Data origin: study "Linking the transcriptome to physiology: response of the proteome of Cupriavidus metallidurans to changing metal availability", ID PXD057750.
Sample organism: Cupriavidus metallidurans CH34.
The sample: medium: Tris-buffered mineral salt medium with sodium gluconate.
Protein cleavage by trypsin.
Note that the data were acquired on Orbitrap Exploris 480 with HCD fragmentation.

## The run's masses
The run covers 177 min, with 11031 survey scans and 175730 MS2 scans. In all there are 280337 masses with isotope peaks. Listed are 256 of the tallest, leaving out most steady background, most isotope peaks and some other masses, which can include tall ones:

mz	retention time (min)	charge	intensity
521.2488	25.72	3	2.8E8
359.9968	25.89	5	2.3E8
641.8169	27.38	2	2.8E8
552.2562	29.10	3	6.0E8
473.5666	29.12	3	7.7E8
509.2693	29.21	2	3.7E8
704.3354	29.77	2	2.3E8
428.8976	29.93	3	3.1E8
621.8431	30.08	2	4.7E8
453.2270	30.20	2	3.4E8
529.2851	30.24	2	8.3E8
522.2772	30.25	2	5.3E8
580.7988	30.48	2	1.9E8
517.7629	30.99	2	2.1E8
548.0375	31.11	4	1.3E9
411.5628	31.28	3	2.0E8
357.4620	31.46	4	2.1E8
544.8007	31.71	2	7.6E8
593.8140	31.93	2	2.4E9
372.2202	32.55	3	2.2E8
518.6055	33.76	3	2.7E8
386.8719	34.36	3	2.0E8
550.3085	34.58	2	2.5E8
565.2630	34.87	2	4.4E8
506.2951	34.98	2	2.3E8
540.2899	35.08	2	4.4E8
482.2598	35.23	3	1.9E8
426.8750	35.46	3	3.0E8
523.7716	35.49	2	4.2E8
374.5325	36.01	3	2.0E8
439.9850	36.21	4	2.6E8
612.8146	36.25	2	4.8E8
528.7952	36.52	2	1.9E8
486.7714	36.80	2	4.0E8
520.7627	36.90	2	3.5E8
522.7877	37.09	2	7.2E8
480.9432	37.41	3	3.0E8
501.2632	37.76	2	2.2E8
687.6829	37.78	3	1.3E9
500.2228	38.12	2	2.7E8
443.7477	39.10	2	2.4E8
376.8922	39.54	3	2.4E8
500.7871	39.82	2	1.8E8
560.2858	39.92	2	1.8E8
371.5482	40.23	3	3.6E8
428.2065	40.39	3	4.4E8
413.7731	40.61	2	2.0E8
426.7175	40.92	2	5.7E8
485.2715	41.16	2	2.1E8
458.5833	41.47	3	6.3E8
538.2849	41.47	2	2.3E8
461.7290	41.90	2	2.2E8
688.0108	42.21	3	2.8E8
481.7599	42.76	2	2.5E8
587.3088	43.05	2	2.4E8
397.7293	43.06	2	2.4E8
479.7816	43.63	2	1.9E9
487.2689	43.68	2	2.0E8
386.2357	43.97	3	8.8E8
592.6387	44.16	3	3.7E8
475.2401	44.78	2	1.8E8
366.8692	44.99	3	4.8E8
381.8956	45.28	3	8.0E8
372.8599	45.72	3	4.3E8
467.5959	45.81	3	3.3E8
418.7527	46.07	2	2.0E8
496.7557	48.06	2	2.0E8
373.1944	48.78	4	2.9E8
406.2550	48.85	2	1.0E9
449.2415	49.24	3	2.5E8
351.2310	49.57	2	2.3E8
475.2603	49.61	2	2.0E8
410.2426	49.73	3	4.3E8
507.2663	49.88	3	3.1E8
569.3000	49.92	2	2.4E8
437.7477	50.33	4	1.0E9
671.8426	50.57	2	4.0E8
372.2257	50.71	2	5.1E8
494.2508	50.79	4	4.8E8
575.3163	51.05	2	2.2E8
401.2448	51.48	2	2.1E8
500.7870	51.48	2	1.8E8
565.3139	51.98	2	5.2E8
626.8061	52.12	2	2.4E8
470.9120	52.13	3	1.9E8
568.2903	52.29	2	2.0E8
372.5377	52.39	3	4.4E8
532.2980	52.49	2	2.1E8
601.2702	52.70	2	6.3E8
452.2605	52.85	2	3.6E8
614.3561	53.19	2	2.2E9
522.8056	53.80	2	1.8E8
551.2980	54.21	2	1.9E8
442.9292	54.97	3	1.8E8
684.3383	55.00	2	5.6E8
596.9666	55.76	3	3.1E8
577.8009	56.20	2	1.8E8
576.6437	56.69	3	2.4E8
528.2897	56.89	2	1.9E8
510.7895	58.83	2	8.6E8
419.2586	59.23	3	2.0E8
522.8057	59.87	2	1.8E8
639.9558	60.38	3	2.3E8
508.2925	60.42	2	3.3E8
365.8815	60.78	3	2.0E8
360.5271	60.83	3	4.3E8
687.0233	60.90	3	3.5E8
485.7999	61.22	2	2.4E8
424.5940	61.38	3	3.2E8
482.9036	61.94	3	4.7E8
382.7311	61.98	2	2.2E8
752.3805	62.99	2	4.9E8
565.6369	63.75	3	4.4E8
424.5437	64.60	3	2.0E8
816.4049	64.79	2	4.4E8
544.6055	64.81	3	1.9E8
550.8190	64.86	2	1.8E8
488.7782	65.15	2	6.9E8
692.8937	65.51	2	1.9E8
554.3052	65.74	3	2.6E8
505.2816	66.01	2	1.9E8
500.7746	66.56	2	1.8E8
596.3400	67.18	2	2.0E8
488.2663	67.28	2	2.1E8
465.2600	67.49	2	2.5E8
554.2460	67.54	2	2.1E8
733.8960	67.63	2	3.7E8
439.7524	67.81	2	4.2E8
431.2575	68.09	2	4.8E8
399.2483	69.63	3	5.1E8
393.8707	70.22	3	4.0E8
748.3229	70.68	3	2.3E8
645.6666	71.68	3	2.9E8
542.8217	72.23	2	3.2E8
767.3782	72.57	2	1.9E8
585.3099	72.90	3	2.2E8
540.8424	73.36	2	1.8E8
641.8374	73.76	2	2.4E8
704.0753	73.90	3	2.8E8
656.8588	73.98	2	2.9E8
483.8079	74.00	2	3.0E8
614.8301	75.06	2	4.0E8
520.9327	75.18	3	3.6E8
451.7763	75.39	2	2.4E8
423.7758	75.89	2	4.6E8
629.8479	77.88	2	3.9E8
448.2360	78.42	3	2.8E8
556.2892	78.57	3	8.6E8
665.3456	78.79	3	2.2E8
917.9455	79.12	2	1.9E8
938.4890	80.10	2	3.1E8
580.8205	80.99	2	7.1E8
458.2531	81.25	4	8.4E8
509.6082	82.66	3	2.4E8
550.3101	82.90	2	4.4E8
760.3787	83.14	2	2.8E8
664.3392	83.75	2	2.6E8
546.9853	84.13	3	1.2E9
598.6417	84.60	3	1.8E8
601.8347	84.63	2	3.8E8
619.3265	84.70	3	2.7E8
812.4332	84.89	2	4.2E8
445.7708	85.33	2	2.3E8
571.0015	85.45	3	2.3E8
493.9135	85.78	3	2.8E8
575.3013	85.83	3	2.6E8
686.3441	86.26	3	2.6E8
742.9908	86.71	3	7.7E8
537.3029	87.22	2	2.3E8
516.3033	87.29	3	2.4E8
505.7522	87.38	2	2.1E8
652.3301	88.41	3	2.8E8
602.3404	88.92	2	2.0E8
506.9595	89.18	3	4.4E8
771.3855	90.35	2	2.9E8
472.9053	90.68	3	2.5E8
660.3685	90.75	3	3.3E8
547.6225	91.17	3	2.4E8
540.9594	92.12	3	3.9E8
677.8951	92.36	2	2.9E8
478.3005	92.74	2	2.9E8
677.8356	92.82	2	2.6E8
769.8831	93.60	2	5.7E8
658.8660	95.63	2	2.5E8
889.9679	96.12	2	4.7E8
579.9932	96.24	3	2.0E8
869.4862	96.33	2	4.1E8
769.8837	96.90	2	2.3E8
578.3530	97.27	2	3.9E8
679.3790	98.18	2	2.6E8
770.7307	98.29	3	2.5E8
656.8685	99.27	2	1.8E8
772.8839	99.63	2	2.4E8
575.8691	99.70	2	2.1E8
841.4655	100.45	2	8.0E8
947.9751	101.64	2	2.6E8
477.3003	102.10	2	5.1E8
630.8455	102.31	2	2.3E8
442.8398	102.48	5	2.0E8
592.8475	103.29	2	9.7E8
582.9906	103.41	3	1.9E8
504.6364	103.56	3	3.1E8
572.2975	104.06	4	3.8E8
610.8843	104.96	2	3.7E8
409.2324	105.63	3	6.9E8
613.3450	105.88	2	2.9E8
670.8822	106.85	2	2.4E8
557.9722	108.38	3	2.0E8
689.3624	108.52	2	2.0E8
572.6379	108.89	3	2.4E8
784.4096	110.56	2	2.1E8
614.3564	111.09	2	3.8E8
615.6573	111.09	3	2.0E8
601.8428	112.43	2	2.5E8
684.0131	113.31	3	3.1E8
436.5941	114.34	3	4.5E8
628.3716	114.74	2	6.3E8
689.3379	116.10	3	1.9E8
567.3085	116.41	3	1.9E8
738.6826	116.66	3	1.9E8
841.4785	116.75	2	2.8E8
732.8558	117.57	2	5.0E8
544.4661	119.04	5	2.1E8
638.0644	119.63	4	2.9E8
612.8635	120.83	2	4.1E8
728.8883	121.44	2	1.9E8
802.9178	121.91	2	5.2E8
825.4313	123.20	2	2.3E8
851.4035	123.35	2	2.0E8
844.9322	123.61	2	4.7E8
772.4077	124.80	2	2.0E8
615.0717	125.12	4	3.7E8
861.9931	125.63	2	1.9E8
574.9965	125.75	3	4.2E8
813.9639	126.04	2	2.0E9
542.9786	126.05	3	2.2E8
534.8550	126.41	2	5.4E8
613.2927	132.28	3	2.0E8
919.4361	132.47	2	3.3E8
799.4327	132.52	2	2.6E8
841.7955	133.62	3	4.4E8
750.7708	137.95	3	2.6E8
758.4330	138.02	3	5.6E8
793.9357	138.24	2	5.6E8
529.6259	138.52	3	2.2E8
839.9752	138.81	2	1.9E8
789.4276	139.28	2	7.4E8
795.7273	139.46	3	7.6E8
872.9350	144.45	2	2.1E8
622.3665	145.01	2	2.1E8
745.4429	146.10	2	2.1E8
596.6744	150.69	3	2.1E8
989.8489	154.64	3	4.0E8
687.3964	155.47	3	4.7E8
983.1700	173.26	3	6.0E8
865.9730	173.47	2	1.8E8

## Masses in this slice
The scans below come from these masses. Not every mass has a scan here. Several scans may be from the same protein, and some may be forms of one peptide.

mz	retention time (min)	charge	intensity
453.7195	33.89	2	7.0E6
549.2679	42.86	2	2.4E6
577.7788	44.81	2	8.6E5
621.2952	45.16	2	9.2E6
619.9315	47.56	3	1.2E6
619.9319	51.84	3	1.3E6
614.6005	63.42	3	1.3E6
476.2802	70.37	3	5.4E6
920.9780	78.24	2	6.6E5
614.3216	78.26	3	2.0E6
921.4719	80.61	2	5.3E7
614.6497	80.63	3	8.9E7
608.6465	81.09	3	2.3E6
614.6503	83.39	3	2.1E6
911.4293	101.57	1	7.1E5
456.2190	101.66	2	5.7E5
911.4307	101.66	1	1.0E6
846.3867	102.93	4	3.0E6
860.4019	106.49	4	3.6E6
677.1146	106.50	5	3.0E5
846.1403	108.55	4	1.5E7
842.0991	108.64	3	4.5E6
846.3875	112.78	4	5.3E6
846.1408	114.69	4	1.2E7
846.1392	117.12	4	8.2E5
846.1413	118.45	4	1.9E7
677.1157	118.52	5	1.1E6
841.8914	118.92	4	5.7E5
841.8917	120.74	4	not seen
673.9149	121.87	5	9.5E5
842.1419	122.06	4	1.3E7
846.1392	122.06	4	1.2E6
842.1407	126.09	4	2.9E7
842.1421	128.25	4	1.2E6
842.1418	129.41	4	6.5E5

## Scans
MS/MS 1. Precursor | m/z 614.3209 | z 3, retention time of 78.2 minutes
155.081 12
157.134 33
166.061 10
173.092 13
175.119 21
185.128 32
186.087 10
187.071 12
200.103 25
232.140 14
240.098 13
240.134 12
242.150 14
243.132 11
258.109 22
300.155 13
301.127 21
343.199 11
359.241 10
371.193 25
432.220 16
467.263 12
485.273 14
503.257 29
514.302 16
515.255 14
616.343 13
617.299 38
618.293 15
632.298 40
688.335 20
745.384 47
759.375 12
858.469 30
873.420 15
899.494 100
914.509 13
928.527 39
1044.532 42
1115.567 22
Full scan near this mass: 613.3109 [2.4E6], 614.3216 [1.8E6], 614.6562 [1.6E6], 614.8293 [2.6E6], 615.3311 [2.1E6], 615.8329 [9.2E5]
Candidate peptides: {"AGALTAIEQINAAGGANGNK": 0.90}
From: Leucine/isoleucine/valine transporter subunit, periplasmic-binding component of ABC superfamily (livK1, Q1LKG9)
Explained peaks:
ion	m/z
internal AGG	186.087
b3	200.103
internal GALT	343.199
y4	432.220
b6-H2O	467.263
b6	485.273
y5	503.257
y7	617.299
y8	688.335
y9	759.375
y10	873.420
Looks chimeric with: LAGELLEAAEGR [z=2] - y1 175.119, b2 185.128, y2 232.140, b3 242.150, b4 371.193, y6 632.298, y7 745.384, y8 858.469, y10 1044.532, y11 1115.567

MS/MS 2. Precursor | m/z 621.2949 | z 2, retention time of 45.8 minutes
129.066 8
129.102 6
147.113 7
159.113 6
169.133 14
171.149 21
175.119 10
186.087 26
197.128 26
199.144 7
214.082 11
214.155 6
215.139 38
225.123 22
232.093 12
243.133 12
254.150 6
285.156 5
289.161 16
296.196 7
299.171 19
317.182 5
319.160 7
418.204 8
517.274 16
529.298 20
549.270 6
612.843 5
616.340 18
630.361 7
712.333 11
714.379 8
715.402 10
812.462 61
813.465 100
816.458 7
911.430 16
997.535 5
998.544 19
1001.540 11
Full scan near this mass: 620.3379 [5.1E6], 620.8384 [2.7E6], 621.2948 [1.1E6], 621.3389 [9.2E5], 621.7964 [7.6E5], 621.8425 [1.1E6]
Candidate peptides: {"SGSVAQYGDMVK": 0.90}
From: Leucine/isoleucine/valine transporter subunit, periplasmic-binding component of ABC superfamily (livK1, Q1LKG9)
Explained peaks:
ion	m/z
y1-H2O	129.102
y1	147.113
b3-H2O	214.082
b3	232.093
y5	549.270
y6	712.333
y8	911.430

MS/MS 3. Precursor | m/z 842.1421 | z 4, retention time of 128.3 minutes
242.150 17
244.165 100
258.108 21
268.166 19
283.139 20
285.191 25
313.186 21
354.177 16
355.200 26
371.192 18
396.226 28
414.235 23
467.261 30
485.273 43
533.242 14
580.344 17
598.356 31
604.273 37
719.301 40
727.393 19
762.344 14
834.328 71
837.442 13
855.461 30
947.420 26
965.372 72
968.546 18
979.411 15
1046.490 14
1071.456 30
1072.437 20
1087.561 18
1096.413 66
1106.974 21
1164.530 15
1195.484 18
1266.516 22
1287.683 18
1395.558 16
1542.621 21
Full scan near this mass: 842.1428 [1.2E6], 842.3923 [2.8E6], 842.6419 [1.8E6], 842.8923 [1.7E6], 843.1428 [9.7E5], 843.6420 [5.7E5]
Candidate peptides: {"AGALTAIEQINAAGGAN(+0.98)GNKFEAVMMDDAC(+57.02)EPK": 0.75, "AGALTAIEQINAAGGANGN(+0.98)KFEAVMMDDAC(+57.02)EPK": 0.10}
From: Leucine/isoleucine/valine transporter subunit, periplasmic-binding component of ABC superfamily (livK1, Q1LKG9)
Explained peaks, taking the likeliest candidate:
ion	m/z
internal QI	242.150
y2	244.165
internal EQ	258.108
a4	285.191
b4	313.186
y3-H2O	355.200
internal IEQ	371.192
b5-H2O	396.226
b5	414.235
b6-H2O	467.261
b6	485.273
y4	533.242
b7-H2O	580.344
b7	598.356
y5	604.273
y6	719.301
b8	727.393
y7	834.328
b9-H2O	837.442
b9	855.461
y8	965.372
b10	968.546
y20++	1071.456
y9	1096.413
y21++	1106.974
y10	1195.484
y11	1266.516
y12	1395.558
y13	1542.621

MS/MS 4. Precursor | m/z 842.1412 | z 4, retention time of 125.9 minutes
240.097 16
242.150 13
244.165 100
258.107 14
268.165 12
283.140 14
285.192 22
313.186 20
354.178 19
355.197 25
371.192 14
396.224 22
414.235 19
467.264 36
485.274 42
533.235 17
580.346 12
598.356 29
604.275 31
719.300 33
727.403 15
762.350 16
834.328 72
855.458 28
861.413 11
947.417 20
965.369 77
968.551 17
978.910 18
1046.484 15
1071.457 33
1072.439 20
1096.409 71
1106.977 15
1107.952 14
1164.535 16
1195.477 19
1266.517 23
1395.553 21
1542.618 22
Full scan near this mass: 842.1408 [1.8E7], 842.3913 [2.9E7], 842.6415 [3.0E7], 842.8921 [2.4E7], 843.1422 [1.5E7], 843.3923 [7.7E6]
Candidate peptides: {"AGALTAIEQINAAGGAN(+0.98)GNKFEAVMMDDAC(+57.02)EPK": 0.80, "AGALTAIEQINAAGGANGN(+0.98)KFEAVMMDDAC(+57.02)EPK": 0.15}
From: Leucine/isoleucine/valine transporter subunit, periplasmic-binding component of ABC superfamily (livK1, Q1LKG9)
Explained peaks, taking the likeliest candidate:
ion	m/z
internal EQ-H2O	240.097
internal QI	242.150
y2	244.165
internal EQ	258.107
a4	285.192
b4	313.186
y3-H2O	355.197
internal IEQ	371.192
b5-H2O	396.224
b5	414.235
b6-H2O	467.264
b6	485.274
y4	533.235
b7-H2O	580.346
b7	598.356
y5	604.275
y6	719.300
b8	727.403
y7	834.328
b9	855.458
y8	965.369
b10	968.551
y17++	978.910
y20++	1071.457
y9	1096.409
y21++	1106.977
y10	1195.477
y11	1266.517
y12	1395.553
y13	1542.618

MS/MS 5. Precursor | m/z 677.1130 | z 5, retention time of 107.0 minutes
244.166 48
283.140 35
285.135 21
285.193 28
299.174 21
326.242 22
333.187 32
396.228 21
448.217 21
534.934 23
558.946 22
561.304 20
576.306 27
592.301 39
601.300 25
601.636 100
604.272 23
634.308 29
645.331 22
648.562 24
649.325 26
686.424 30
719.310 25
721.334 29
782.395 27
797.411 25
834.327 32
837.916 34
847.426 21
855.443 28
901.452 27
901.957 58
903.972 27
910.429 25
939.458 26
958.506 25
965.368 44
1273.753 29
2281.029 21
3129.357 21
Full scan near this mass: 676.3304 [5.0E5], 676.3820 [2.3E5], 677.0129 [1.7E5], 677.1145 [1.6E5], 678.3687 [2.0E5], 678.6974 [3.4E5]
Candidate peptides: {"AGALTAIEQINAAGGAN(+0.98)GNKFEAVM(+15.99)MDDAC(+57.02)EPK": 0.40, "AGALTAIEQIN(+0.98)AAGGANGNKFEAVM(+15.99)MDDAC(+57.02)EPK": 0.10, "AGALTAIEQINAAGGANGN(+0.98)KFEAVM(+15.99)MDDAC(+57.02)EPK": 0.10}
From: Leucine/isoleucine/valine transporter subunit, periplasmic-binding component of ABC superfamily (livK1, Q1LKG9), if the peptide is right
Explained peaks, taking the likeliest candidate:
ion	m/z
y2	244.166
b5-H2O	396.228
y5	604.272
y6	719.310
y7	834.327
b9	855.443
y8	965.368

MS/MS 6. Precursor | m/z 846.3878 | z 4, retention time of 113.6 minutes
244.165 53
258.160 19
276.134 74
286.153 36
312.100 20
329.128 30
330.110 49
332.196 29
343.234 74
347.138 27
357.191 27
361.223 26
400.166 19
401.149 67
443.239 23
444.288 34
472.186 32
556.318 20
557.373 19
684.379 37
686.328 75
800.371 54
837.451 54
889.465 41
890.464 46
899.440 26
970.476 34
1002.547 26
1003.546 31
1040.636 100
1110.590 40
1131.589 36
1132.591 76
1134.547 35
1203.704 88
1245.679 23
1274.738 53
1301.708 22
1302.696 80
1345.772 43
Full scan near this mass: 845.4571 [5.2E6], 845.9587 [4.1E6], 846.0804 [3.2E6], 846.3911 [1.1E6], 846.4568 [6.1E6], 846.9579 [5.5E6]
Candidate peptides: unknown

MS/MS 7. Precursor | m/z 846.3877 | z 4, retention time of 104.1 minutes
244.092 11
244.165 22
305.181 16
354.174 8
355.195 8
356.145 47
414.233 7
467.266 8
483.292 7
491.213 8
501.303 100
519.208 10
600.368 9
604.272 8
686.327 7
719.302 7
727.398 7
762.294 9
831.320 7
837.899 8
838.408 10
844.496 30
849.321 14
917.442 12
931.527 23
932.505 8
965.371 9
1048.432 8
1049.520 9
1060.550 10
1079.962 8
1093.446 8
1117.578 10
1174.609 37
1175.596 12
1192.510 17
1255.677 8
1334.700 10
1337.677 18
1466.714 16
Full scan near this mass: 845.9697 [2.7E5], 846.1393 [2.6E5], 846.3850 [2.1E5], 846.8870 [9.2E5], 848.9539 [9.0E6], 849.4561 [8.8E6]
Candidate peptides: {"AGALTAIEQINAAGGAN(+0.98)GNKFEAVM(+15.99)MDDAC(+57.02)EPK isolated at M+1": 0.40, "AGALTAIEQIN(+0.98)AAGGANGNKFEAVM(+15.99)MDDAC(+57.02)EPK isolated at M+1": 0.10, "AGALTAIEQINAAGGANGN(+0.98)KFEAVM(+15.99)MDDAC(+57.02)EPK isolated at M+1": 0.10}
From: Leucine/isoleucine/valine transporter subunit, periplasmic-binding component of ABC superfamily (livK1, Q1LKG9), if the peptide is right
Explained peaks, taking the likeliest candidate:
ion	m/z
y2	244.165
y3-H2O	355.195
b5	414.233
y5	604.272
y6	719.302
b8	727.398
y8	965.371

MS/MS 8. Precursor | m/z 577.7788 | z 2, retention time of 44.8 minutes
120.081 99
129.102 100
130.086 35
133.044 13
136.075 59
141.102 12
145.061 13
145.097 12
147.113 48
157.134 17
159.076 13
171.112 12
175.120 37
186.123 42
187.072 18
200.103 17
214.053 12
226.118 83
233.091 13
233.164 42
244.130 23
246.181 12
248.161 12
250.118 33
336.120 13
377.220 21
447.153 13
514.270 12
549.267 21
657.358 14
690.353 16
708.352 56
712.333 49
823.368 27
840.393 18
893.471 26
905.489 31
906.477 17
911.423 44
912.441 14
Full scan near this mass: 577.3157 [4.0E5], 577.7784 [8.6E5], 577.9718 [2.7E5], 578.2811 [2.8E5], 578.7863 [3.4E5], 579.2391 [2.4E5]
Against scan 2, this peptide measures about 87.03 Da lighter. The peaks in common include that scan's y1, y5, y6 and y8. Shifted by that mass: scan 2's b3 to 145.061 (b2 here).
Candidate peptides: {"GSVAQYGDMVK": 0.99}
From: Leucine/isoleucine/valine transporter subunit, periplasmic-binding component of ABC superfamily (livK1, Q1LKG9)
Explained peaks:
ion	m/z
y1-H2O	129.102
y1-NH3	130.086
imm(Y)	136.075
b2	145.061
y1	147.113
b3-H2O	226.118
b3	244.130
y2	246.181
internal YGD	336.120
y3	377.220
y5	549.267
y6	712.333
y7-NH3	823.368
y7	840.393
y8	911.423

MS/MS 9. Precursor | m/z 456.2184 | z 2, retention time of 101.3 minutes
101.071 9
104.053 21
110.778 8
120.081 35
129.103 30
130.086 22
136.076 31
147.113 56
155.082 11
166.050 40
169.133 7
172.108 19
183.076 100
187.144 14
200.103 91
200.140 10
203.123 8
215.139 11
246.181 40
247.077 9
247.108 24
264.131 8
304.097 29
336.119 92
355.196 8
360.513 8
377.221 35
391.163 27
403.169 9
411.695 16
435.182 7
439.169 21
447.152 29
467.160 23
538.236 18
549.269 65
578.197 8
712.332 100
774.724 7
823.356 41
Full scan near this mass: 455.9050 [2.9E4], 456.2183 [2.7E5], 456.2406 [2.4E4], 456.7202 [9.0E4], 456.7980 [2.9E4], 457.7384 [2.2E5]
Compared with scan 8, this peptide measures about 243.12 Da lighter. Shared peaks include scan 8's y1, y2, y3, y5 and y6.
Candidate peptides: {"AQYGDMVK": 0.99}
From: Leucine/isoleucine/valine transporter subunit, periplasmic-binding component of ABC superfamily (livK1, Q1LKG9)
Explained peaks:
ion	m/z
imm(Q)	101.071
imm(M)	104.053
y1-H2O	129.103
y1-NH3	130.086
imm(Y)	136.076
y1	147.113
a2	172.108
b2-NH3	183.076
b2	200.103
y2	246.181
internal GDM	304.097
internal YGD	336.119
y3	377.221
y7-H2O++	411.695
internal YGDM	467.160
y5	549.269
y6	712.332
y7-NH3	823.356

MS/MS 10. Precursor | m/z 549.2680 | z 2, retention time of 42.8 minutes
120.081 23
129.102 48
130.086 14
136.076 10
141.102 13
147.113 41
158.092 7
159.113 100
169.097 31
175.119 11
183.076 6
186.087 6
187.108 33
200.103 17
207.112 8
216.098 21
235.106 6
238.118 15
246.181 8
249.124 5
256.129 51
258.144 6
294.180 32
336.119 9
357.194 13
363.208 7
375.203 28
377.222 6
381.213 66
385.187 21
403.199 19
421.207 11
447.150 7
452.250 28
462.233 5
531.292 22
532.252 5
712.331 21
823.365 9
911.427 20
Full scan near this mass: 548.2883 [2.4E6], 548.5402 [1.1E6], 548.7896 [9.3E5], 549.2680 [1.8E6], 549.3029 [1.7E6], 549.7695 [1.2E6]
Compared with scan 8, the neutral mass is about 57.02 Da lighter. Shared peaks include scan 8's y1, y2, y3, y6 and y8. Shifted by that mass: scan 8's b3 to 187.108 (b2 here).
Candidate peptides: {"SVAQYGDMVK": 0.99}
From: Leucine/isoleucine/valine transporter subunit, periplasmic-binding component of ABC superfamily (livK1, Q1LKG9)
Explained peaks:
ion	m/z
y1-H2O	129.102
y1-NH3	130.086
imm(Y)	136.076
y1	147.113
a2	159.113
b2-H2O	169.097
b2	187.108
y2	246.181
b3	258.144
internal YGD	336.119
y3	377.222
internal VAQY	462.233
y6	712.331
y7-NH3	823.365
y8	911.427

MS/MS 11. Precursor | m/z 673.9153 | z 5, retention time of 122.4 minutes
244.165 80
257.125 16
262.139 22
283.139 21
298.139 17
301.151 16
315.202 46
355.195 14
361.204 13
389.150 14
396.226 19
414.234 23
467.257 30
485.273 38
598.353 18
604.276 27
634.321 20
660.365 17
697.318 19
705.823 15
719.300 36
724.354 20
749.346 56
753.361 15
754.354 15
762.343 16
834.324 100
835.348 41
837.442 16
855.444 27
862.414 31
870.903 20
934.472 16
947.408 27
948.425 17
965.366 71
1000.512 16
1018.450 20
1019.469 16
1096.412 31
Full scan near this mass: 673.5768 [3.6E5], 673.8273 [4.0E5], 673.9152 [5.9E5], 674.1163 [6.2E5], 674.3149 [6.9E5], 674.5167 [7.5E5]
Candidate peptides: {"AGALTAIEQINAAGGAN(+0.98)GNKFEAVMMDDAC(+57.02)EPK": 0.60, "AGALTAIEQIN(+0.98)AAGGANGNKFEAVMMDDAC(+57.02)EPK": 0.15, "AGALTAIEQINAAGGANGN(+0.98)KFEAVMMDDAC(+57.02)EPK": 0.15}
From: Leucine/isoleucine/valine transporter subunit, periplasmic-binding component of ABC superfamily (livK1, Q1LKG9)
Explained peaks, taking the likeliest candidate:
ion	m/z
y2	244.165
internal NAA	257.125
y3-H2O	355.195
b5-H2O	396.226
b5	414.234
b6-H2O	467.257
b6	485.273
b7	598.353
y5	604.276
y6	719.300
y7	834.324
b9-H2O	837.442
b9	855.444
y8	965.366
y29+++	1018.450
y9	1096.412

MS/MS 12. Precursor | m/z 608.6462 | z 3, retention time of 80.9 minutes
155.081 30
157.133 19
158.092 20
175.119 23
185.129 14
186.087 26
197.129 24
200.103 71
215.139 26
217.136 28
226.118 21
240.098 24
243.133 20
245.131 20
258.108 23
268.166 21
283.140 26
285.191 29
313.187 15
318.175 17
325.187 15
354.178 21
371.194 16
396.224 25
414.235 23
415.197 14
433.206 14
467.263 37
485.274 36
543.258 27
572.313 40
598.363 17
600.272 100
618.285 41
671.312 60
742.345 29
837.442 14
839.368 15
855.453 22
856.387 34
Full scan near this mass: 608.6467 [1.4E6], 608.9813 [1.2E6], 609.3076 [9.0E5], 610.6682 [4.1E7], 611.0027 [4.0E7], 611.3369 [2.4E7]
Against scan 1, the neutral mass is about 17.02 Da lighter. Recurring here: scan 1's b3 and b6. Moved by the same mass: scan 1's y4 to 415.197, y7 to 600.272, y8 to 671.312, y9 to 742.345, y10 to 856.387.
Candidate peptides: {"AGALTAIEQINAAGGAN(-17.03)GNK": 0.65, "AGALTAIEQINAAGGANGN(-17.03)K": 0.10}
From: Leucine/isoleucine/valine transporter subunit, periplasmic-binding component of ABC superfamily (livK1, Q1LKG9), if the peptide is right
Explained peaks, taking the likeliest candidate:
ion	m/z
internal AL-CO	157.133
internal NA-CO	158.092
internal AL	185.129
internal NA	186.087
internal LT-H2O	197.129
b3	200.103
internal LT	215.139
internal EQ-H2O	240.098
internal IE	243.133
internal EQ	258.108
a4	285.191
b4	313.187
y3	318.175
internal IEQ	371.194
b5-H2O	396.224
b5	414.235
y4	415.197
b6-H2O	467.263
b6	485.274
y6	543.258
b7	598.363
y7	600.272
y8	671.312
y9	742.345
b9-H2O	837.442
y10-NH3	839.368
b9	855.453
y10	856.387

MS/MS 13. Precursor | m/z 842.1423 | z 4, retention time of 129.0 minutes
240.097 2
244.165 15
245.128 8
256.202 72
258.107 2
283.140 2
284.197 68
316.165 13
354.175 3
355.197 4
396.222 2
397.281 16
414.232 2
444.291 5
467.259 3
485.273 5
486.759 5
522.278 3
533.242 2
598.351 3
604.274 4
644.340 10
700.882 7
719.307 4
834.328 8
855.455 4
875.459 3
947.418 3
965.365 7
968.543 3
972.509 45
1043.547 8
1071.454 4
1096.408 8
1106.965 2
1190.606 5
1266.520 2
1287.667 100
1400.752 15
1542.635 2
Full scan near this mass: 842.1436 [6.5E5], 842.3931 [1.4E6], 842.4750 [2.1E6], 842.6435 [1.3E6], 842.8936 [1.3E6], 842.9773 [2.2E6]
Candidate peptides: {"AGALTAIEQINAAGGAN(+0.98)GNKFEAVMMDDAC(+57.02)EPK": 0.80, "AGALTAIEQINAAGGANGN(+0.98)KFEAVMMDDAC(+57.02)EPK": 0.15}
From: Leucine/isoleucine/valine transporter subunit, periplasmic-binding component of ABC superfamily (livK1, Q1LKG9)
Explained peaks, taking the likeliest candidate:
ion	m/z
y2	244.165
y3-H2O	355.197
b5-H2O	396.222
b5	414.232
b6-H2O	467.259
b6	485.273
y4	533.242
b7	598.351
y5	604.274
y6	719.307
y7	834.328
b9	855.455
y8	965.365
b10	968.543
y20++	1071.454
y9	1096.408
y21++	1106.965
y11	1266.520
y13	1542.635

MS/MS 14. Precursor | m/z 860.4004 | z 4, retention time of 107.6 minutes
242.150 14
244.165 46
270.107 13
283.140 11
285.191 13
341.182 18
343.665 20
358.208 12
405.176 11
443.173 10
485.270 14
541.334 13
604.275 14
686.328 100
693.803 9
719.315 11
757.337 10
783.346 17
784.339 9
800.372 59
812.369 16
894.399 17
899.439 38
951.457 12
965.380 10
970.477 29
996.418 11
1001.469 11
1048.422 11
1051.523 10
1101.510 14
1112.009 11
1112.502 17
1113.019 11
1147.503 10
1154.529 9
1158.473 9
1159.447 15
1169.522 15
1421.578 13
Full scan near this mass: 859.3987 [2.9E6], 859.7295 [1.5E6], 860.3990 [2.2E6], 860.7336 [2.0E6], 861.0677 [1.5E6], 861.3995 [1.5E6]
Candidate peptides: {"AGALTAIEQINAAGGANGNK(+58.01)FEAVM(+15.99)MDDAC(+57.02)EPK": 0.25}
From: Leucine/isoleucine/valine transporter subunit, periplasmic-binding component of ABC superfamily (livK1, Q1LKG9), if the peptide is right
Explained peaks:
ion	m/z
y2	244.165
b6	485.270
y5	604.275
y8	965.380

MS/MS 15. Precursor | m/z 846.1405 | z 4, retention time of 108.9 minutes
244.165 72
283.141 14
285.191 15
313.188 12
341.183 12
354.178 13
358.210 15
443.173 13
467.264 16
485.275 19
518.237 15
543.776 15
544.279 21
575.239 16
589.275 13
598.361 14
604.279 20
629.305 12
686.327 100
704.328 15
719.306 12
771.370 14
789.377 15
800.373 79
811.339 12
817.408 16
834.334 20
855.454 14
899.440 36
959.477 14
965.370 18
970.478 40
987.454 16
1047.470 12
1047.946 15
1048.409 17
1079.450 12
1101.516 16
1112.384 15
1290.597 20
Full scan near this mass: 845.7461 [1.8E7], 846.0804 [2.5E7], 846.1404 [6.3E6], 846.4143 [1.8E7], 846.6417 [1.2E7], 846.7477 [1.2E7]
Candidate peptides: {"AGALTAIEQINAAGGAN(+0.98)GNKFEAVM(+15.99)MDDAC(+57.02)EPK": 0.70, "AGALTAIEQINAAGGANGN(+0.98)KFEAVM(+15.99)MDDAC(+57.02)EPK": 0.15}
From: Leucine/isoleucine/valine transporter subunit, periplasmic-binding component of ABC superfamily (livK1, Q1LKG9)
Explained peaks, taking the likeliest candidate:
ion	m/z
y2	244.165
a4	285.191
b4	313.188
b6-H2O	467.264
b6	485.275
b7	598.361
y5	604.279
y6	719.306
y7	834.334
b9	855.454
y8	965.370
y9-CH4SO	1048.409
y20++	1079.450

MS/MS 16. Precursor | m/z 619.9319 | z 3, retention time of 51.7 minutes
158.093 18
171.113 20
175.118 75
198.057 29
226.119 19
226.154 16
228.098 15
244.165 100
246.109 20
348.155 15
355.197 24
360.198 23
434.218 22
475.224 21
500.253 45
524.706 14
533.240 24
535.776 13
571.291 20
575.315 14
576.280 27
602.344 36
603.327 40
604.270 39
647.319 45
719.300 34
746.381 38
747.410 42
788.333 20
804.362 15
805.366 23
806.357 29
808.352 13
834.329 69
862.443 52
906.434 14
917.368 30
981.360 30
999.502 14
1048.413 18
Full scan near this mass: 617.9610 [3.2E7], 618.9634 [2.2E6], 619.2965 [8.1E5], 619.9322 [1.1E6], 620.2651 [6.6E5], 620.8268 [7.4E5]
Candidate peptides: {"GNKFEAVMM(+15.99)DDAC(+57.02)EPK": 0.95}
From: Leucine/isoleucine/valine transporter subunit, periplasmic-binding component of ABC superfamily (livK1, Q1LKG9)
Explained peaks:
ion	m/z
y2-H2O	226.154
y2	244.165
internal FEA	348.155
y3-H2O	355.197
y4	533.240
b5	576.280
y5	604.270
b6	647.319
y6	719.300
b7	746.381
y7	834.329
y8-CH4SO	917.368
y8	981.360

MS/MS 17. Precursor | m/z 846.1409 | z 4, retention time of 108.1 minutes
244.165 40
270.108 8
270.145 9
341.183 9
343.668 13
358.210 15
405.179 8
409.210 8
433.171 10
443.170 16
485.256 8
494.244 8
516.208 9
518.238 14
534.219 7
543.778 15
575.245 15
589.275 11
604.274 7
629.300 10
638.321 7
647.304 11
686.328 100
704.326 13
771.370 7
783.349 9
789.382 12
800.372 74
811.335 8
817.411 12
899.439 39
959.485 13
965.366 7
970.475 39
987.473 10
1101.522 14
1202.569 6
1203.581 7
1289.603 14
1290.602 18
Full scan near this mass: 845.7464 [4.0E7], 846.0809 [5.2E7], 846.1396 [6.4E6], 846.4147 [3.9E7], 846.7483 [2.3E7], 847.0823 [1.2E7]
Candidate peptides: {"AGALTAIEQINAAGGAN(+0.98)GNKFEAVM(+15.99)MDDAC(+57.02)EPK": 0.20, "AGALTAIEQIN(+0.98)AAGGANGNKFEAVM(+15.99)MDDAC(+57.02)EPK": 0.05}
From: Leucine/isoleucine/valine transporter subunit, periplasmic-binding component of ABC superfamily (livK1, Q1LKG9), if the peptide is right
Explained peaks, taking the likeliest candidate:
ion	m/z
y2	244.165
y4-NH3	516.208
y5	604.274
y8	965.366

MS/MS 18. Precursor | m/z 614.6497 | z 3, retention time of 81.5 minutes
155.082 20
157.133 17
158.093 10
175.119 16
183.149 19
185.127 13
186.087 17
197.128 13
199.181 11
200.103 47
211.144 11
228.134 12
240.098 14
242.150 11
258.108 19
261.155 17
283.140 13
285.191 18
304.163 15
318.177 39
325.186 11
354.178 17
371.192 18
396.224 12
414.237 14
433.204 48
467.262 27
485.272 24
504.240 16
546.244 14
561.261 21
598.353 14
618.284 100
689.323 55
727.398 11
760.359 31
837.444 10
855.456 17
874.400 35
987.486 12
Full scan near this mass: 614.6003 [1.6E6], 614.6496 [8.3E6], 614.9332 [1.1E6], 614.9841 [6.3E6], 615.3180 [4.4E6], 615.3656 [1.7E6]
Compared with scan 1, the neutral mass is about 0.99 Da heavier. Recurring here: scan 1's b3 and b6. Shifted by that mass: scan 1's y4 to 433.204, y5 to 504.240, y7 to 618.284, y8 to 689.323, y9 to 760.359.
Candidate peptides: {"AGALTAIEQINAAGGAN(+0.98)GNK": 0.99}
From: Leucine/isoleucine/valine transporter subunit, periplasmic-binding component of ABC superfamily (livK1, Q1LKG9)
Explained peaks:
ion	m/z
internal AL-CO	157.133
internal NA-CO	158.093
internal AL	185.127
internal NA	186.087
b3	200.103
internal IN	228.134
internal EQ-H2O	240.098
internal QI	242.150
internal EQ	258.108
y2	261.155
y3	318.177
internal IEQ	371.192
b5-H2O	396.224
b5	414.237
y4	433.204
b6-H2O	467.262
b6	485.272
y5	504.240
y6	561.261
b7	598.353
y7	618.284
y8	689.323
b8	727.398
y9	760.359
b9-H2O	837.444
b9	855.456
y10	874.400
y11	987.486

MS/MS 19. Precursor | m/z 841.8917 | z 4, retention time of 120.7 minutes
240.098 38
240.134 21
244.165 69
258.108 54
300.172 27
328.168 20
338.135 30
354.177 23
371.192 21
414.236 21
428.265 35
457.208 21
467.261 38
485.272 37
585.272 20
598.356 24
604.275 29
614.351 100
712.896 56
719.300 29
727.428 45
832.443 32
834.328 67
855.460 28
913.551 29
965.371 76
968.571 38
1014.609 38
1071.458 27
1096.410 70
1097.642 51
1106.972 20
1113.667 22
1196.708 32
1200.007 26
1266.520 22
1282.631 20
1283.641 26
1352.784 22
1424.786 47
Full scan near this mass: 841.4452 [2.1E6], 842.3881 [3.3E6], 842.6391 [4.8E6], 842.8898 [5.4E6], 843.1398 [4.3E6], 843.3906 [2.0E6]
Relative to scan 16, the neutral mass is about 1506.76 Da heavier. The peaks in common include that scan's y2, y5, y6 and y7.
Candidate peptides: {"AGALTAIEQINAAGGANGNKFEAVMMDDAC(+57.02)EPK": 0.90}
From: Leucine/isoleucine/valine transporter subunit, periplasmic-binding component of ABC superfamily (livK1, Q1LKG9)
Explained peaks:
ion	m/z
y2	244.165
internal IEQ	371.192
b5	414.236
b6-H2O	467.261
b6	485.272
b7	598.356
y5	604.275
y6	719.300
y7	834.328
b9	855.460
y8	965.371
y9	1096.410
y11	1266.520
Looks chimeric with: QEPMVEQLLPLAADK [z=2] - b2 258.108, b5 585.272, y6 614.351, y9 968.571, y13 1424.786

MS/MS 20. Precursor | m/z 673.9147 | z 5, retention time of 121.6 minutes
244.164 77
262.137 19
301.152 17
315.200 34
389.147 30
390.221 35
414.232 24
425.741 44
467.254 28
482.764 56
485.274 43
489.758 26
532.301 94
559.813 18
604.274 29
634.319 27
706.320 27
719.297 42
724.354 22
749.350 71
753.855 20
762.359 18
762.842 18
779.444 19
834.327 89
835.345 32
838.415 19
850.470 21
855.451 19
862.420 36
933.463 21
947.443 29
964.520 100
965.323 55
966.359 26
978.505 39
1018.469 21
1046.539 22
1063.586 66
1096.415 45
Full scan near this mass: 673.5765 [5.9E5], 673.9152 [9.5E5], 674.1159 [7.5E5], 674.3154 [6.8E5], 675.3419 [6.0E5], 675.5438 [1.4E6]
Compared with scan 19, the neutral mass is about 1.00 Da heavier. The peaks in common include that scan's b5, b6, b9, y2, y5, y6, y7 and y9.
Candidate peptides: {"AGALTAIEQINAAGGAN(+0.98)GNKFEAVMMDDAC(+57.02)EPK": 0.60, "AGALTAIEQIN(+0.98)AAGGANGNKFEAVMMDDAC(+57.02)EPK": 0.15, "AGALTAIEQINAAGGANGN(+0.98)KFEAVMMDDAC(+57.02)EPK": 0.10}
From: Leucine/isoleucine/valine transporter subunit, periplasmic-binding component of ABC superfamily (livK1, Q1LKG9)
Explained peaks, taking the likeliest candidate:
ion	m/z
y2	244.164
b5	414.232
b6-H2O	467.254
b6	485.274
y5	604.274
y6	719.297
y7	834.327
b9-NH3	838.415
b9	855.451
y29+++	1018.469
y9	1096.415

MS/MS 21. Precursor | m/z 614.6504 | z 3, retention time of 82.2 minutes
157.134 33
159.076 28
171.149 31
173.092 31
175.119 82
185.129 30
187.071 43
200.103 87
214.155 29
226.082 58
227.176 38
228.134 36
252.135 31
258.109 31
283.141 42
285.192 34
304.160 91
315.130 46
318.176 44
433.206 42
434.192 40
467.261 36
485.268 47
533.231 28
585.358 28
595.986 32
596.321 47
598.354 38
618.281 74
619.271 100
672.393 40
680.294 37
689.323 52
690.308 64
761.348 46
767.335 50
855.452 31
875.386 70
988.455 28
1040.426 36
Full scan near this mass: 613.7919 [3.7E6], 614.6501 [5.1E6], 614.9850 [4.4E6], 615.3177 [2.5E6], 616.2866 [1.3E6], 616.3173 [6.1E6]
Same precursor as scan 18. Recurring here: that scan's b3, b6, b7, b9, y3, y4, y7 and y8.
Candidate peptides: {"AGALTAIEQINAAGGAN(+0.98)GNK": 0.85}
From: Leucine/isoleucine/valine transporter subunit, periplasmic-binding component of ABC superfamily (livK1, Q1LKG9)
Explained peaks:
ion	m/z
b3	200.103
y3	318.176
y4	433.206
b6-H2O	467.261
b6	485.268
b7	598.354
y7	618.281
y8	689.323
b9	855.452

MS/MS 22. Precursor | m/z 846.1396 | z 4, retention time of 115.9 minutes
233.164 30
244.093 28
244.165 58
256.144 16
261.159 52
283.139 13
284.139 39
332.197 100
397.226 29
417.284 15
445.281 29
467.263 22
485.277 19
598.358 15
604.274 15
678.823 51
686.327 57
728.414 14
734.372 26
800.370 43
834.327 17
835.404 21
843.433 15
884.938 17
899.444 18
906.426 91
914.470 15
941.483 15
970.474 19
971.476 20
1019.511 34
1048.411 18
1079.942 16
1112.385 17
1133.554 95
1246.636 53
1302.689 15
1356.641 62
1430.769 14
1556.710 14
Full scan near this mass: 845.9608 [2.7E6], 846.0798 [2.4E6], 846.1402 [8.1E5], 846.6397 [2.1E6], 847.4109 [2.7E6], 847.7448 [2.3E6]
Candidate peptides: {"AGALTAIEQINAAGGAN(+0.98)GNKFEAVMM(+15.99)DDAC(+57.02)EPK": 0.40, "AGALTAIEQIN(+0.98)AAGGANGNKFEAVMM(+15.99)DDAC(+57.02)EPK": 0.10, "AGALTAIEQINAAGGANGN(+0.98)KFEAVMM(+15.99)DDAC(+57.02)EPK": 0.10}
From: Leucine/isoleucine/valine transporter subunit, periplasmic-binding component of ABC superfamily (livK1, Q1LKG9), if the peptide is right
Explained peaks, taking the likeliest candidate:
ion	m/z
y2	244.165
b6-H2O	467.263
b6	485.277
b7	598.358
y5	604.274
y7	834.327
y9-CH4SO	1048.411
y9	1112.385

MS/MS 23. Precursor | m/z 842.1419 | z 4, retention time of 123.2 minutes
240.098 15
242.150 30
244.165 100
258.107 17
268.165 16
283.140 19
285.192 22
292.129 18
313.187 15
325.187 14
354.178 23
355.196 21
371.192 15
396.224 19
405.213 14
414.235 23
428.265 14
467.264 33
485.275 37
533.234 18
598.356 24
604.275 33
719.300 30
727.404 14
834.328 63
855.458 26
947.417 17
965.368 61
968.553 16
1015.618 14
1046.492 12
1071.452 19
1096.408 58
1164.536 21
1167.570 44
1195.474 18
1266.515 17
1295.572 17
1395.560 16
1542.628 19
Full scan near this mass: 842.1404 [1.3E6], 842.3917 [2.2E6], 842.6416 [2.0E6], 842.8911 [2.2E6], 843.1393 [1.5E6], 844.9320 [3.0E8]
Compared with scan 19, the neutral mass is about 1.00 Da heavier. Recurring here: that scan's b9, y2, y5, y6, y7, y8, y9 and y11.
Candidate peptides: {"AGALTAIEQINAAGGAN(+0.98)GNKFEAVMMDDAC(+57.02)EPK": 0.80, "AGALTAIEQINAAGGANGN(+0.98)KFEAVMMDDAC(+57.02)EPK": 0.15}
From: Leucine/isoleucine/valine transporter subunit, periplasmic-binding component of ABC superfamily (livK1, Q1LKG9)
Explained peaks, taking the likeliest candidate:
ion	m/z
internal EQ-H2O	240.098
internal QI	242.150
y2	244.165
internal EQ	258.107
a4	285.192
b4	313.187
y3-H2O	355.196
internal IEQ	371.192
b5-H2O	396.224
internal KFE	405.213
b5	414.235
b6-H2O	467.264
b6	485.275
y4	533.234
b7	598.356
y5	604.275
y6	719.300
b8	727.404
y7	834.328
b9	855.458
y8	965.368
y20++	1071.452
y9	1096.408
y10	1195.474
y11	1266.515
y12	1395.560
y13	1542.628

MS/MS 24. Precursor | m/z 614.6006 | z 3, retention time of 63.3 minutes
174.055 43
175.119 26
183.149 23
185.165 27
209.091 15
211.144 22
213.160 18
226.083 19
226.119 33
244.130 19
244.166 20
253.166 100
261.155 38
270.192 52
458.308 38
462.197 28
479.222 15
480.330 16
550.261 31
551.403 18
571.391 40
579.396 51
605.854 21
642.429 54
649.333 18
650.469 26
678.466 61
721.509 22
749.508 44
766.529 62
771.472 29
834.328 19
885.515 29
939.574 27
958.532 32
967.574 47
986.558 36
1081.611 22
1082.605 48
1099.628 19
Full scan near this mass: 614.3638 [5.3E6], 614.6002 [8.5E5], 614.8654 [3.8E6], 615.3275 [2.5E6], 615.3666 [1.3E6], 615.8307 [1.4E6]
Candidate peptides: {"GNKFEAVMMDDAC(+57.02)EPK": 0.35}
From: Leucine/isoleucine/valine transporter subunit, periplasmic-binding component of ABC superfamily (livK1, Q1LKG9), if the peptide is right
Explained peaks:
ion	m/z
y2	244.166
y7	834.328

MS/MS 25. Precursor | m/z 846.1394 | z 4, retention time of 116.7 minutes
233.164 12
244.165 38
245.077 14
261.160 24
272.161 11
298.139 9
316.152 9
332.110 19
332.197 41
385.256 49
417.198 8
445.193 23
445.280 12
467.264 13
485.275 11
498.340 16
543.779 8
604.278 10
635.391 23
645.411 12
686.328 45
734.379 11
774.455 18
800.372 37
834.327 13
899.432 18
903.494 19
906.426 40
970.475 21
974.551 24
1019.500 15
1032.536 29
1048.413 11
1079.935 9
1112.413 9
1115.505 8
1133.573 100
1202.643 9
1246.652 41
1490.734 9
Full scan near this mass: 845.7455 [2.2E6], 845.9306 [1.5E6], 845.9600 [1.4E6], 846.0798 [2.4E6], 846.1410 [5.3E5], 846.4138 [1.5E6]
Candidate peptides: {"AGALTAIEQINAAGGAN(+0.98)GNKFEAVMM(+15.99)DDAC(+57.02)EPK": 0.40, "AGALTAIEQIN(+0.98)AAGGANGNKFEAVMM(+15.99)DDAC(+57.02)EPK": 0.10, "AGALTAIEQINAAGGANGN(+0.98)KFEAVMM(+15.99)DDAC(+57.02)EPK": 0.10}
From: Leucine/isoleucine/valine transporter subunit, periplasmic-binding component of ABC superfamily (livK1, Q1LKG9), if the peptide is right
Explained peaks, taking the likeliest candidate:
ion	m/z
y2	244.165
b6-H2O	467.264
b6	485.275
y5	604.278
y7	834.327
y9-CH4SO	1048.413
y9	1112.413

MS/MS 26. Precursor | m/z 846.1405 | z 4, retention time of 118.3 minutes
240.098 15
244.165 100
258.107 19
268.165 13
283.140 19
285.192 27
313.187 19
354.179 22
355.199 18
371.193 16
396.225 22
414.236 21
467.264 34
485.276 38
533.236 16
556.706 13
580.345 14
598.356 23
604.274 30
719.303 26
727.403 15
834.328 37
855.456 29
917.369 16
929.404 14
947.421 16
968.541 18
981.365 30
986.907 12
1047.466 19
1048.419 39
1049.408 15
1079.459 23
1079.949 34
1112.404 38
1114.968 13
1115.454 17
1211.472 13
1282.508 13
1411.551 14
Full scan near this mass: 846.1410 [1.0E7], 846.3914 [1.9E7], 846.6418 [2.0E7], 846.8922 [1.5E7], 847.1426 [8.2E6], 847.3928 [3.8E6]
Compared with scan 19, this peptide measures about 17.00 Da heavier. The peaks in common include that scan's b5, b6, b7, b9, y2, y5, y6 and y7.
Candidate peptides: {"AGALTAIEQINAAGGAN(+0.98)GNKFEAVMM(+15.99)DDAC(+57.02)EPK": 0.90}
From: Leucine/isoleucine/valine transporter subunit, periplasmic-binding component of ABC superfamily (livK1, Q1LKG9)
Explained peaks:
ion	m/z
internal EQ-H2O	240.098
y2	244.165
internal EQ	258.107
a4	285.192
b4	313.187
y3-H2O	355.199
internal IEQ	371.193
b5-H2O	396.225
b5	414.236
b6-H2O	467.264
b6	485.276
y4	533.236
y9++	556.706
b7-H2O	580.345
b7	598.356
y5	604.274
y6	719.303
b8	727.403
y7	834.328
b9	855.456
y8-CH4SO	917.369
b10	968.541
y8	981.365
y17++	986.907
y9	1112.404
y21++	1114.968
y10	1211.472
y11	1282.508
y12	1411.551

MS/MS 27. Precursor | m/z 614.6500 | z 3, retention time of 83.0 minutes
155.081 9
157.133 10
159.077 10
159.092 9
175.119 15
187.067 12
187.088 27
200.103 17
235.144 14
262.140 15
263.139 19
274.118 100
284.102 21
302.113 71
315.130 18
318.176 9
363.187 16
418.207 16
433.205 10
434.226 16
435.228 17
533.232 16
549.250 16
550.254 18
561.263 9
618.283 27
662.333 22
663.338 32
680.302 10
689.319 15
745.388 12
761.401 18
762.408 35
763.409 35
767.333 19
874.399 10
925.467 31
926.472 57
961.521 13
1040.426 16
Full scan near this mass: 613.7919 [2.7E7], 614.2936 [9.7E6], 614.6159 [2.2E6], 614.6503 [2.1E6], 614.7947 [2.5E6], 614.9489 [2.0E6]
The same precursor as scan 18, but 2 min later. The peaks in common include that scan's b3, y3, y4, y6, y7, y8 and y10.
Candidate peptides: {"AGALTAIEQINAAGGAN(+0.98)GNK": 0.85}
From: Leucine/isoleucine/valine transporter subunit, periplasmic-binding component of ABC superfamily (livK1, Q1LKG9)
Explained peaks:
ion	m/z
b3	200.103
y3	318.176
y4	433.205
y6	561.263
y7	618.283
y8	689.319
y10	874.399

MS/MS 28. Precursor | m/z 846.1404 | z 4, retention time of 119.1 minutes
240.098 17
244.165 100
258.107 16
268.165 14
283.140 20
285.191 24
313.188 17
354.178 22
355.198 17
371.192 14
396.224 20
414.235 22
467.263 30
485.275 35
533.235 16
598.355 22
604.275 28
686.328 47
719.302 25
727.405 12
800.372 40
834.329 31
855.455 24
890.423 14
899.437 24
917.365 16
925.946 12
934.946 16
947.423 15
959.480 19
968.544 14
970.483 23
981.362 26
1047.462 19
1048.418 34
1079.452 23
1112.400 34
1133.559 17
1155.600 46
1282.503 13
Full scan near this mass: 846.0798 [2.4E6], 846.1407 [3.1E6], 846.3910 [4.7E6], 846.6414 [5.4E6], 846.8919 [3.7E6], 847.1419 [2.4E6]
The same precursor as scan 26. The peaks in common include that scan's y2, y4, y5, y6, y7, y8, y9 and y11.
Candidate peptides: {"AGALTAIEQINAAGGAN(+0.98)GNKFEAVMM(+15.99)DDAC(+57.02)EPK": 0.65, "AGALTAIEQINAAGGANGN(+0.98)KFEAVMM(+15.99)DDAC(+57.02)EPK": 0.15, "AGALTAIEQINAAGGAN(+0.98)GNKFEAVM(+15.99)MDDAC(+57.02)EPK": 0.05}
From: Leucine/isoleucine/valine transporter subunit, periplasmic-binding component of ABC superfamily (livK1, Q1LKG9)
Explained peaks, taking the likeliest candidate:
ion	m/z
internal EQ-H2O	240.098
y2	244.165
internal EQ	258.107
a4	285.191
b4	313.188
y3-H2O	355.198
internal IEQ	371.192
b5-H2O	396.224
b5	414.235
b6-H2O	467.263
b6	485.275
y4	533.235
b7	598.355
y5	604.275
y6	719.302
b8	727.405
y7	834.329
b9	855.455
y8-CH4SO	917.365
b10	968.544
y8	981.362
y20++	1079.452
y9	1112.400
y11	1282.503

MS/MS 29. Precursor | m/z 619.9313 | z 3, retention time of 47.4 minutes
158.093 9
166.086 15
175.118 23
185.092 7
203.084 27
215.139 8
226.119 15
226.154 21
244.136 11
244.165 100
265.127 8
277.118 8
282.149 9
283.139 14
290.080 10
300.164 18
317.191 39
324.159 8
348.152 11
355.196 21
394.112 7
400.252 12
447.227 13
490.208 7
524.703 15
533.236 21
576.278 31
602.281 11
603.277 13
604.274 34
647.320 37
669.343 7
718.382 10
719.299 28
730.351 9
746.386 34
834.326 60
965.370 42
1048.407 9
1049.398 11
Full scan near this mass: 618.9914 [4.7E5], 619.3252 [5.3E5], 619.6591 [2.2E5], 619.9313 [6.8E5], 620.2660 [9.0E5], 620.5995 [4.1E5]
Same precursor as scan 16, but 4 min earlier. A modification may sit on another residue here, which would move the fragments between the two sites. Shared peaks include that scan's b5, b6, b7, y2, y4, y5, y6 and y7.
Candidate peptides: {"GNKFEAVM(+15.99)MDDAC(+57.02)EPK": 0.95, "GNKFEAVMM(+15.99)DDAC(+57.02)EPK": 0.05}
From: Leucine/isoleucine/valine transporter subunit, periplasmic-binding component of ABC superfamily (livK1, Q1LKG9)
Explained peaks, taking the likeliest candidate:
ion	m/z
y2-H2O	226.154
y2	244.165
internal FE	277.118
b3-NH3	283.139
internal C(+57.02)E	290.080
b3	300.164
b6++	324.159
internal FEA	348.152
y3-H2O	355.196
internal M(+15.99)MD	394.112
b4	447.227
y4	533.236
b5	576.278
y5	604.274
b6	647.320
a7	718.382
y6	719.299
b7	746.386
y7	834.326
y8	965.370
y9-CH4SO	1048.407

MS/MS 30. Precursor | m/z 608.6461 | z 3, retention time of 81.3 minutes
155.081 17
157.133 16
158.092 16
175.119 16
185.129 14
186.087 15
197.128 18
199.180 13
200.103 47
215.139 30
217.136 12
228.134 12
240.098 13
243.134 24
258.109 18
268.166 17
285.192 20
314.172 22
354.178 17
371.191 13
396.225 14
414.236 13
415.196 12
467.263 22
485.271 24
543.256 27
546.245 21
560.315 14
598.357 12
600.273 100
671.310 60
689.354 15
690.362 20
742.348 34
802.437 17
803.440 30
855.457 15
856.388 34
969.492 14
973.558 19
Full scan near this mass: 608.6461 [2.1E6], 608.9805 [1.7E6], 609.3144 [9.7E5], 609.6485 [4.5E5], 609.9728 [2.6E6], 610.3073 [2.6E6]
Candidate peptides: {"AGALTAIEQINAAGGANGN(-17.03)K": 0.35, "AGALTAIEQINAAGGAN(-17.03)GNK": 0.35}
From: Leucine/isoleucine/valine transporter subunit, periplasmic-binding component of ABC superfamily (livK1, Q1LKG9), if the peptide is right
Explained peaks, taking the likeliest candidate:
ion	m/z
internal AL-CO	157.133
internal NA-CO	158.092
internal AL	185.129
internal NA	186.087
internal LT-H2O	197.128
b3	200.103
internal LT	215.139
internal IN	228.134
internal EQ-H2O	240.098
internal IE	243.134
internal EQ	258.109
internal AIE	314.172
internal IEQ	371.191
b5-H2O	396.225
b5	414.236
y4	415.196
b6-H2O	467.263
b6	485.271
y6	543.256
b7	598.357
y7	600.273
y8	671.310
y9	742.348
b9	855.457
y10	856.388

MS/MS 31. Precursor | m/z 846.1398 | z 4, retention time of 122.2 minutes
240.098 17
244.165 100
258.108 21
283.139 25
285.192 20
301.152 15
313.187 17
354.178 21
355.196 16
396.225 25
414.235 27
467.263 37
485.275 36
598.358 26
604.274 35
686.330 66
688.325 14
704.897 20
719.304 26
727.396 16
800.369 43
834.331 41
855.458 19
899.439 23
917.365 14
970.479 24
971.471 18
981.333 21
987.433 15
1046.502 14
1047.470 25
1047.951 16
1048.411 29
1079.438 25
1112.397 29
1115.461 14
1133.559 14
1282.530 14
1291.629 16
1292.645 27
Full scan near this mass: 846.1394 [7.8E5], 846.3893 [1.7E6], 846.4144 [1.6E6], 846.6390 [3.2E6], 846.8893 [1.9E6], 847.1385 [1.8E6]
Candidate peptides: {"AGALTAIEQINAAGGAN(+0.98)GNKFEAVM(+15.99)MDDAC(+57.02)EPK": 0.45, "AGALTAIEQINAAGGAN(+0.98)GNKFEAVMM(+15.99)DDAC(+57.02)EPK": 0.25, "AGALTAIEQINAAGGANGN(+0.98)KFEAVM(+15.99)MDDAC(+57.02)EPK": 0.10}
From: Leucine/isoleucine/valine transporter subunit, periplasmic-binding component of ABC superfamily (livK1, Q1LKG9), if the peptide is right
Explained peaks, taking the likeliest candidate:
ion	m/z
internal EQ-H2O	240.098
y2	244.165
internal EQ	258.108
a4	285.192
b4	313.187
y3-H2O	355.196
b5-H2O	396.225
b5	414.235
b6-H2O	467.263
b6	485.275
b7	598.358
y5	604.274
y6	719.304
b8	727.396
y7	834.331
b9	855.458
y9-CH4SO	1048.411
y20++	1079.438
y9	1112.397
y11	1282.530

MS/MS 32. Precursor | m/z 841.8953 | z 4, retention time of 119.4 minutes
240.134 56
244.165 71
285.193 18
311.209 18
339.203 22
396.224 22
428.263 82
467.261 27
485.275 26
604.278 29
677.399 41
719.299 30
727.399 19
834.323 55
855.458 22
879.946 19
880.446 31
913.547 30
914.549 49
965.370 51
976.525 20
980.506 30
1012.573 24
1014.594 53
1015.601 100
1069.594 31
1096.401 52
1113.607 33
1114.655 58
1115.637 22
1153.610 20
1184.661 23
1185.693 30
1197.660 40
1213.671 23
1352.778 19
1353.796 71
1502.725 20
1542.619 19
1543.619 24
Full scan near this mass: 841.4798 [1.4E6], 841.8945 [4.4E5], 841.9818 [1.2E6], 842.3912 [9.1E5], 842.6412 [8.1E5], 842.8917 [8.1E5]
Same precursor as scan 19. Shared peaks include scan 19's b6, b9, y2, y5, y6, y7, y8 and y9.
Candidate peptides: {"AGALTAIEQINAAGGANGNKFEAVMMDDAC(+57.02)EPK": 0.90}
From: Leucine/isoleucine/valine transporter subunit, periplasmic-binding component of ABC superfamily (livK1, Q1LKG9)
Explained peaks:
ion	m/z
y2	244.165
b5-H2O	396.224
b6-H2O	467.261
b6	485.275
y5	604.278
y6	719.299
b8	727.399
y7	834.323
b9	855.458
y8	965.370
y9	1096.401
b12	1153.610
y13	1542.619
y13 13C	1543.619
Looks chimeric with: DLTPAAVTGTLTIPVGR [z=2] - y4 428.263, y9 913.547, y10 1014.594, y14 1352.778

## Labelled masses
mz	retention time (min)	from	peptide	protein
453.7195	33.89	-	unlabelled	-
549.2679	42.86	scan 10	SVAQYGDMVK	livK1
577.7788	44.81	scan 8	GSVAQYGDMVK	livK1
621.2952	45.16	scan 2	SGSVAQYGDMVK	livK1
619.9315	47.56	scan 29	GNKFEAVM(+15.99)MDDAC(+57.02)EPK (site uncertain)	livK1
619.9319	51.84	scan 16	GNKFEAVMM(+15.99)DDAC(+57.02)EPK	livK1
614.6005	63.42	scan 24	GNKFEAVMMDDAC(+57.02)EPK (only a guess)	livK1, if the peptide is right
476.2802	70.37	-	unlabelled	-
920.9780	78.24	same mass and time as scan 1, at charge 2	AGALTAIEQINAAGGANGNK	livK1
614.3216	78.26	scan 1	AGALTAIEQINAAGGANGNK	livK1
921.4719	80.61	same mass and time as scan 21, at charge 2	AGALTAIEQINAAGGAN(+0.98)GNK	livK1
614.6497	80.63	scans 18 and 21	AGALTAIEQINAAGGAN(+0.98)GNK	livK1
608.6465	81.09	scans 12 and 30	AGALTAIEQINAAGGAN(-17.03)GNK (uncertain)	livK1, if the peptide is right
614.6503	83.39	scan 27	AGALTAIEQINAAGGAN(+0.98)GNK	livK1
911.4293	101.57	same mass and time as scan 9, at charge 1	AQYGDMVK	livK1
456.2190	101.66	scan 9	AQYGDMVK	livK1
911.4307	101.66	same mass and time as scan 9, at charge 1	AQYGDMVK	livK1
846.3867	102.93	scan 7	AGALTAIEQINAAGGAN(+0.98)GNKFEAVM(+15.99)MDDAC(+57.02)EPK isolated at M+1 (only a guess)	livK1, if the peptide is right
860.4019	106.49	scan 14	AGALTAIEQINAAGGANGNK(+58.01)FEAVM(+15.99)MDDAC(+57.02)EPK (only a guess)	livK1, if the peptide is right
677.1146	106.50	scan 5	AGALTAIEQINAAGGAN(+0.98)GNKFEAVM(+15.99)MDDAC(+57.02)EPK (only a guess)	livK1, if the peptide is right
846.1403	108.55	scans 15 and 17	AGALTAIEQINAAGGAN(+0.98)GNKFEAVM(+15.99)MDDAC(+57.02)EPK (site uncertain)	livK1
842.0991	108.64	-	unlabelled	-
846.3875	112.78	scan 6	unlabelled	-
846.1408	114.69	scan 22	AGALTAIEQINAAGGAN(+0.98)GNKFEAVMM(+15.99)DDAC(+57.02)EPK (only a guess)	livK1, if the peptide is right
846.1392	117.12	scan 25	AGALTAIEQINAAGGAN(+0.98)GNKFEAVMM(+15.99)DDAC(+57.02)EPK (only a guess)	livK1, if the peptide is right
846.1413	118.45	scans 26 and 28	AGALTAIEQINAAGGAN(+0.98)GNKFEAVMM(+15.99)DDAC(+57.02)EPK	livK1
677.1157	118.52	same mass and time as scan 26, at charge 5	AGALTAIEQINAAGGAN(+0.98)GNKFEAVMM(+15.99)DDAC(+57.02)EPK	livK1
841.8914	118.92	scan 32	AGALTAIEQINAAGGANGNKFEAVMMDDAC(+57.02)EPK	livK1
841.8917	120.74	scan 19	AGALTAIEQINAAGGANGNKFEAVMMDDAC(+57.02)EPK	livK1
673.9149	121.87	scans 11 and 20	AGALTAIEQINAAGGAN(+0.98)GNKFEAVMMDDAC(+57.02)EPK (uncertain)	livK1
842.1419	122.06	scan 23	AGALTAIEQINAAGGAN(+0.98)GNKFEAVMMDDAC(+57.02)EPK (site uncertain)	livK1
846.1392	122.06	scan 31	AGALTAIEQINAAGGAN(+0.98)GNKFEAVM(+15.99)MDDAC(+57.02)EPK (only a guess)	livK1, if the peptide is right
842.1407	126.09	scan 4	AGALTAIEQINAAGGAN(+0.98)GNKFEAVMMDDAC(+57.02)EPK (site uncertain)	livK1
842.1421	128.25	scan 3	AGALTAIEQINAAGGAN(+0.98)GNKFEAVMMDDAC(+57.02)EPK (site uncertain)	livK1
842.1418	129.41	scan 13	AGALTAIEQINAAGGAN(+0.98)GNKFEAVMMDDAC(+57.02)EPK (site uncertain)	livK1

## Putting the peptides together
- Scans 1, 2, 3, 4, 8, 9, 10, 11, 13, 15, 16, 18, 19, 20, 21, 23, 26, 27, 28, 29 and 32: 7 peptides of Leucine/isoleucine/valine transporter subunit, periplasmic-binding component of ABC superfamily (livK1, Q1LKG9). These scans cover residues 40-84 of its 375 residues. Scans 5, 7, 12, 14, 17, 22, 24, 25, 30 and 31 may belong here too.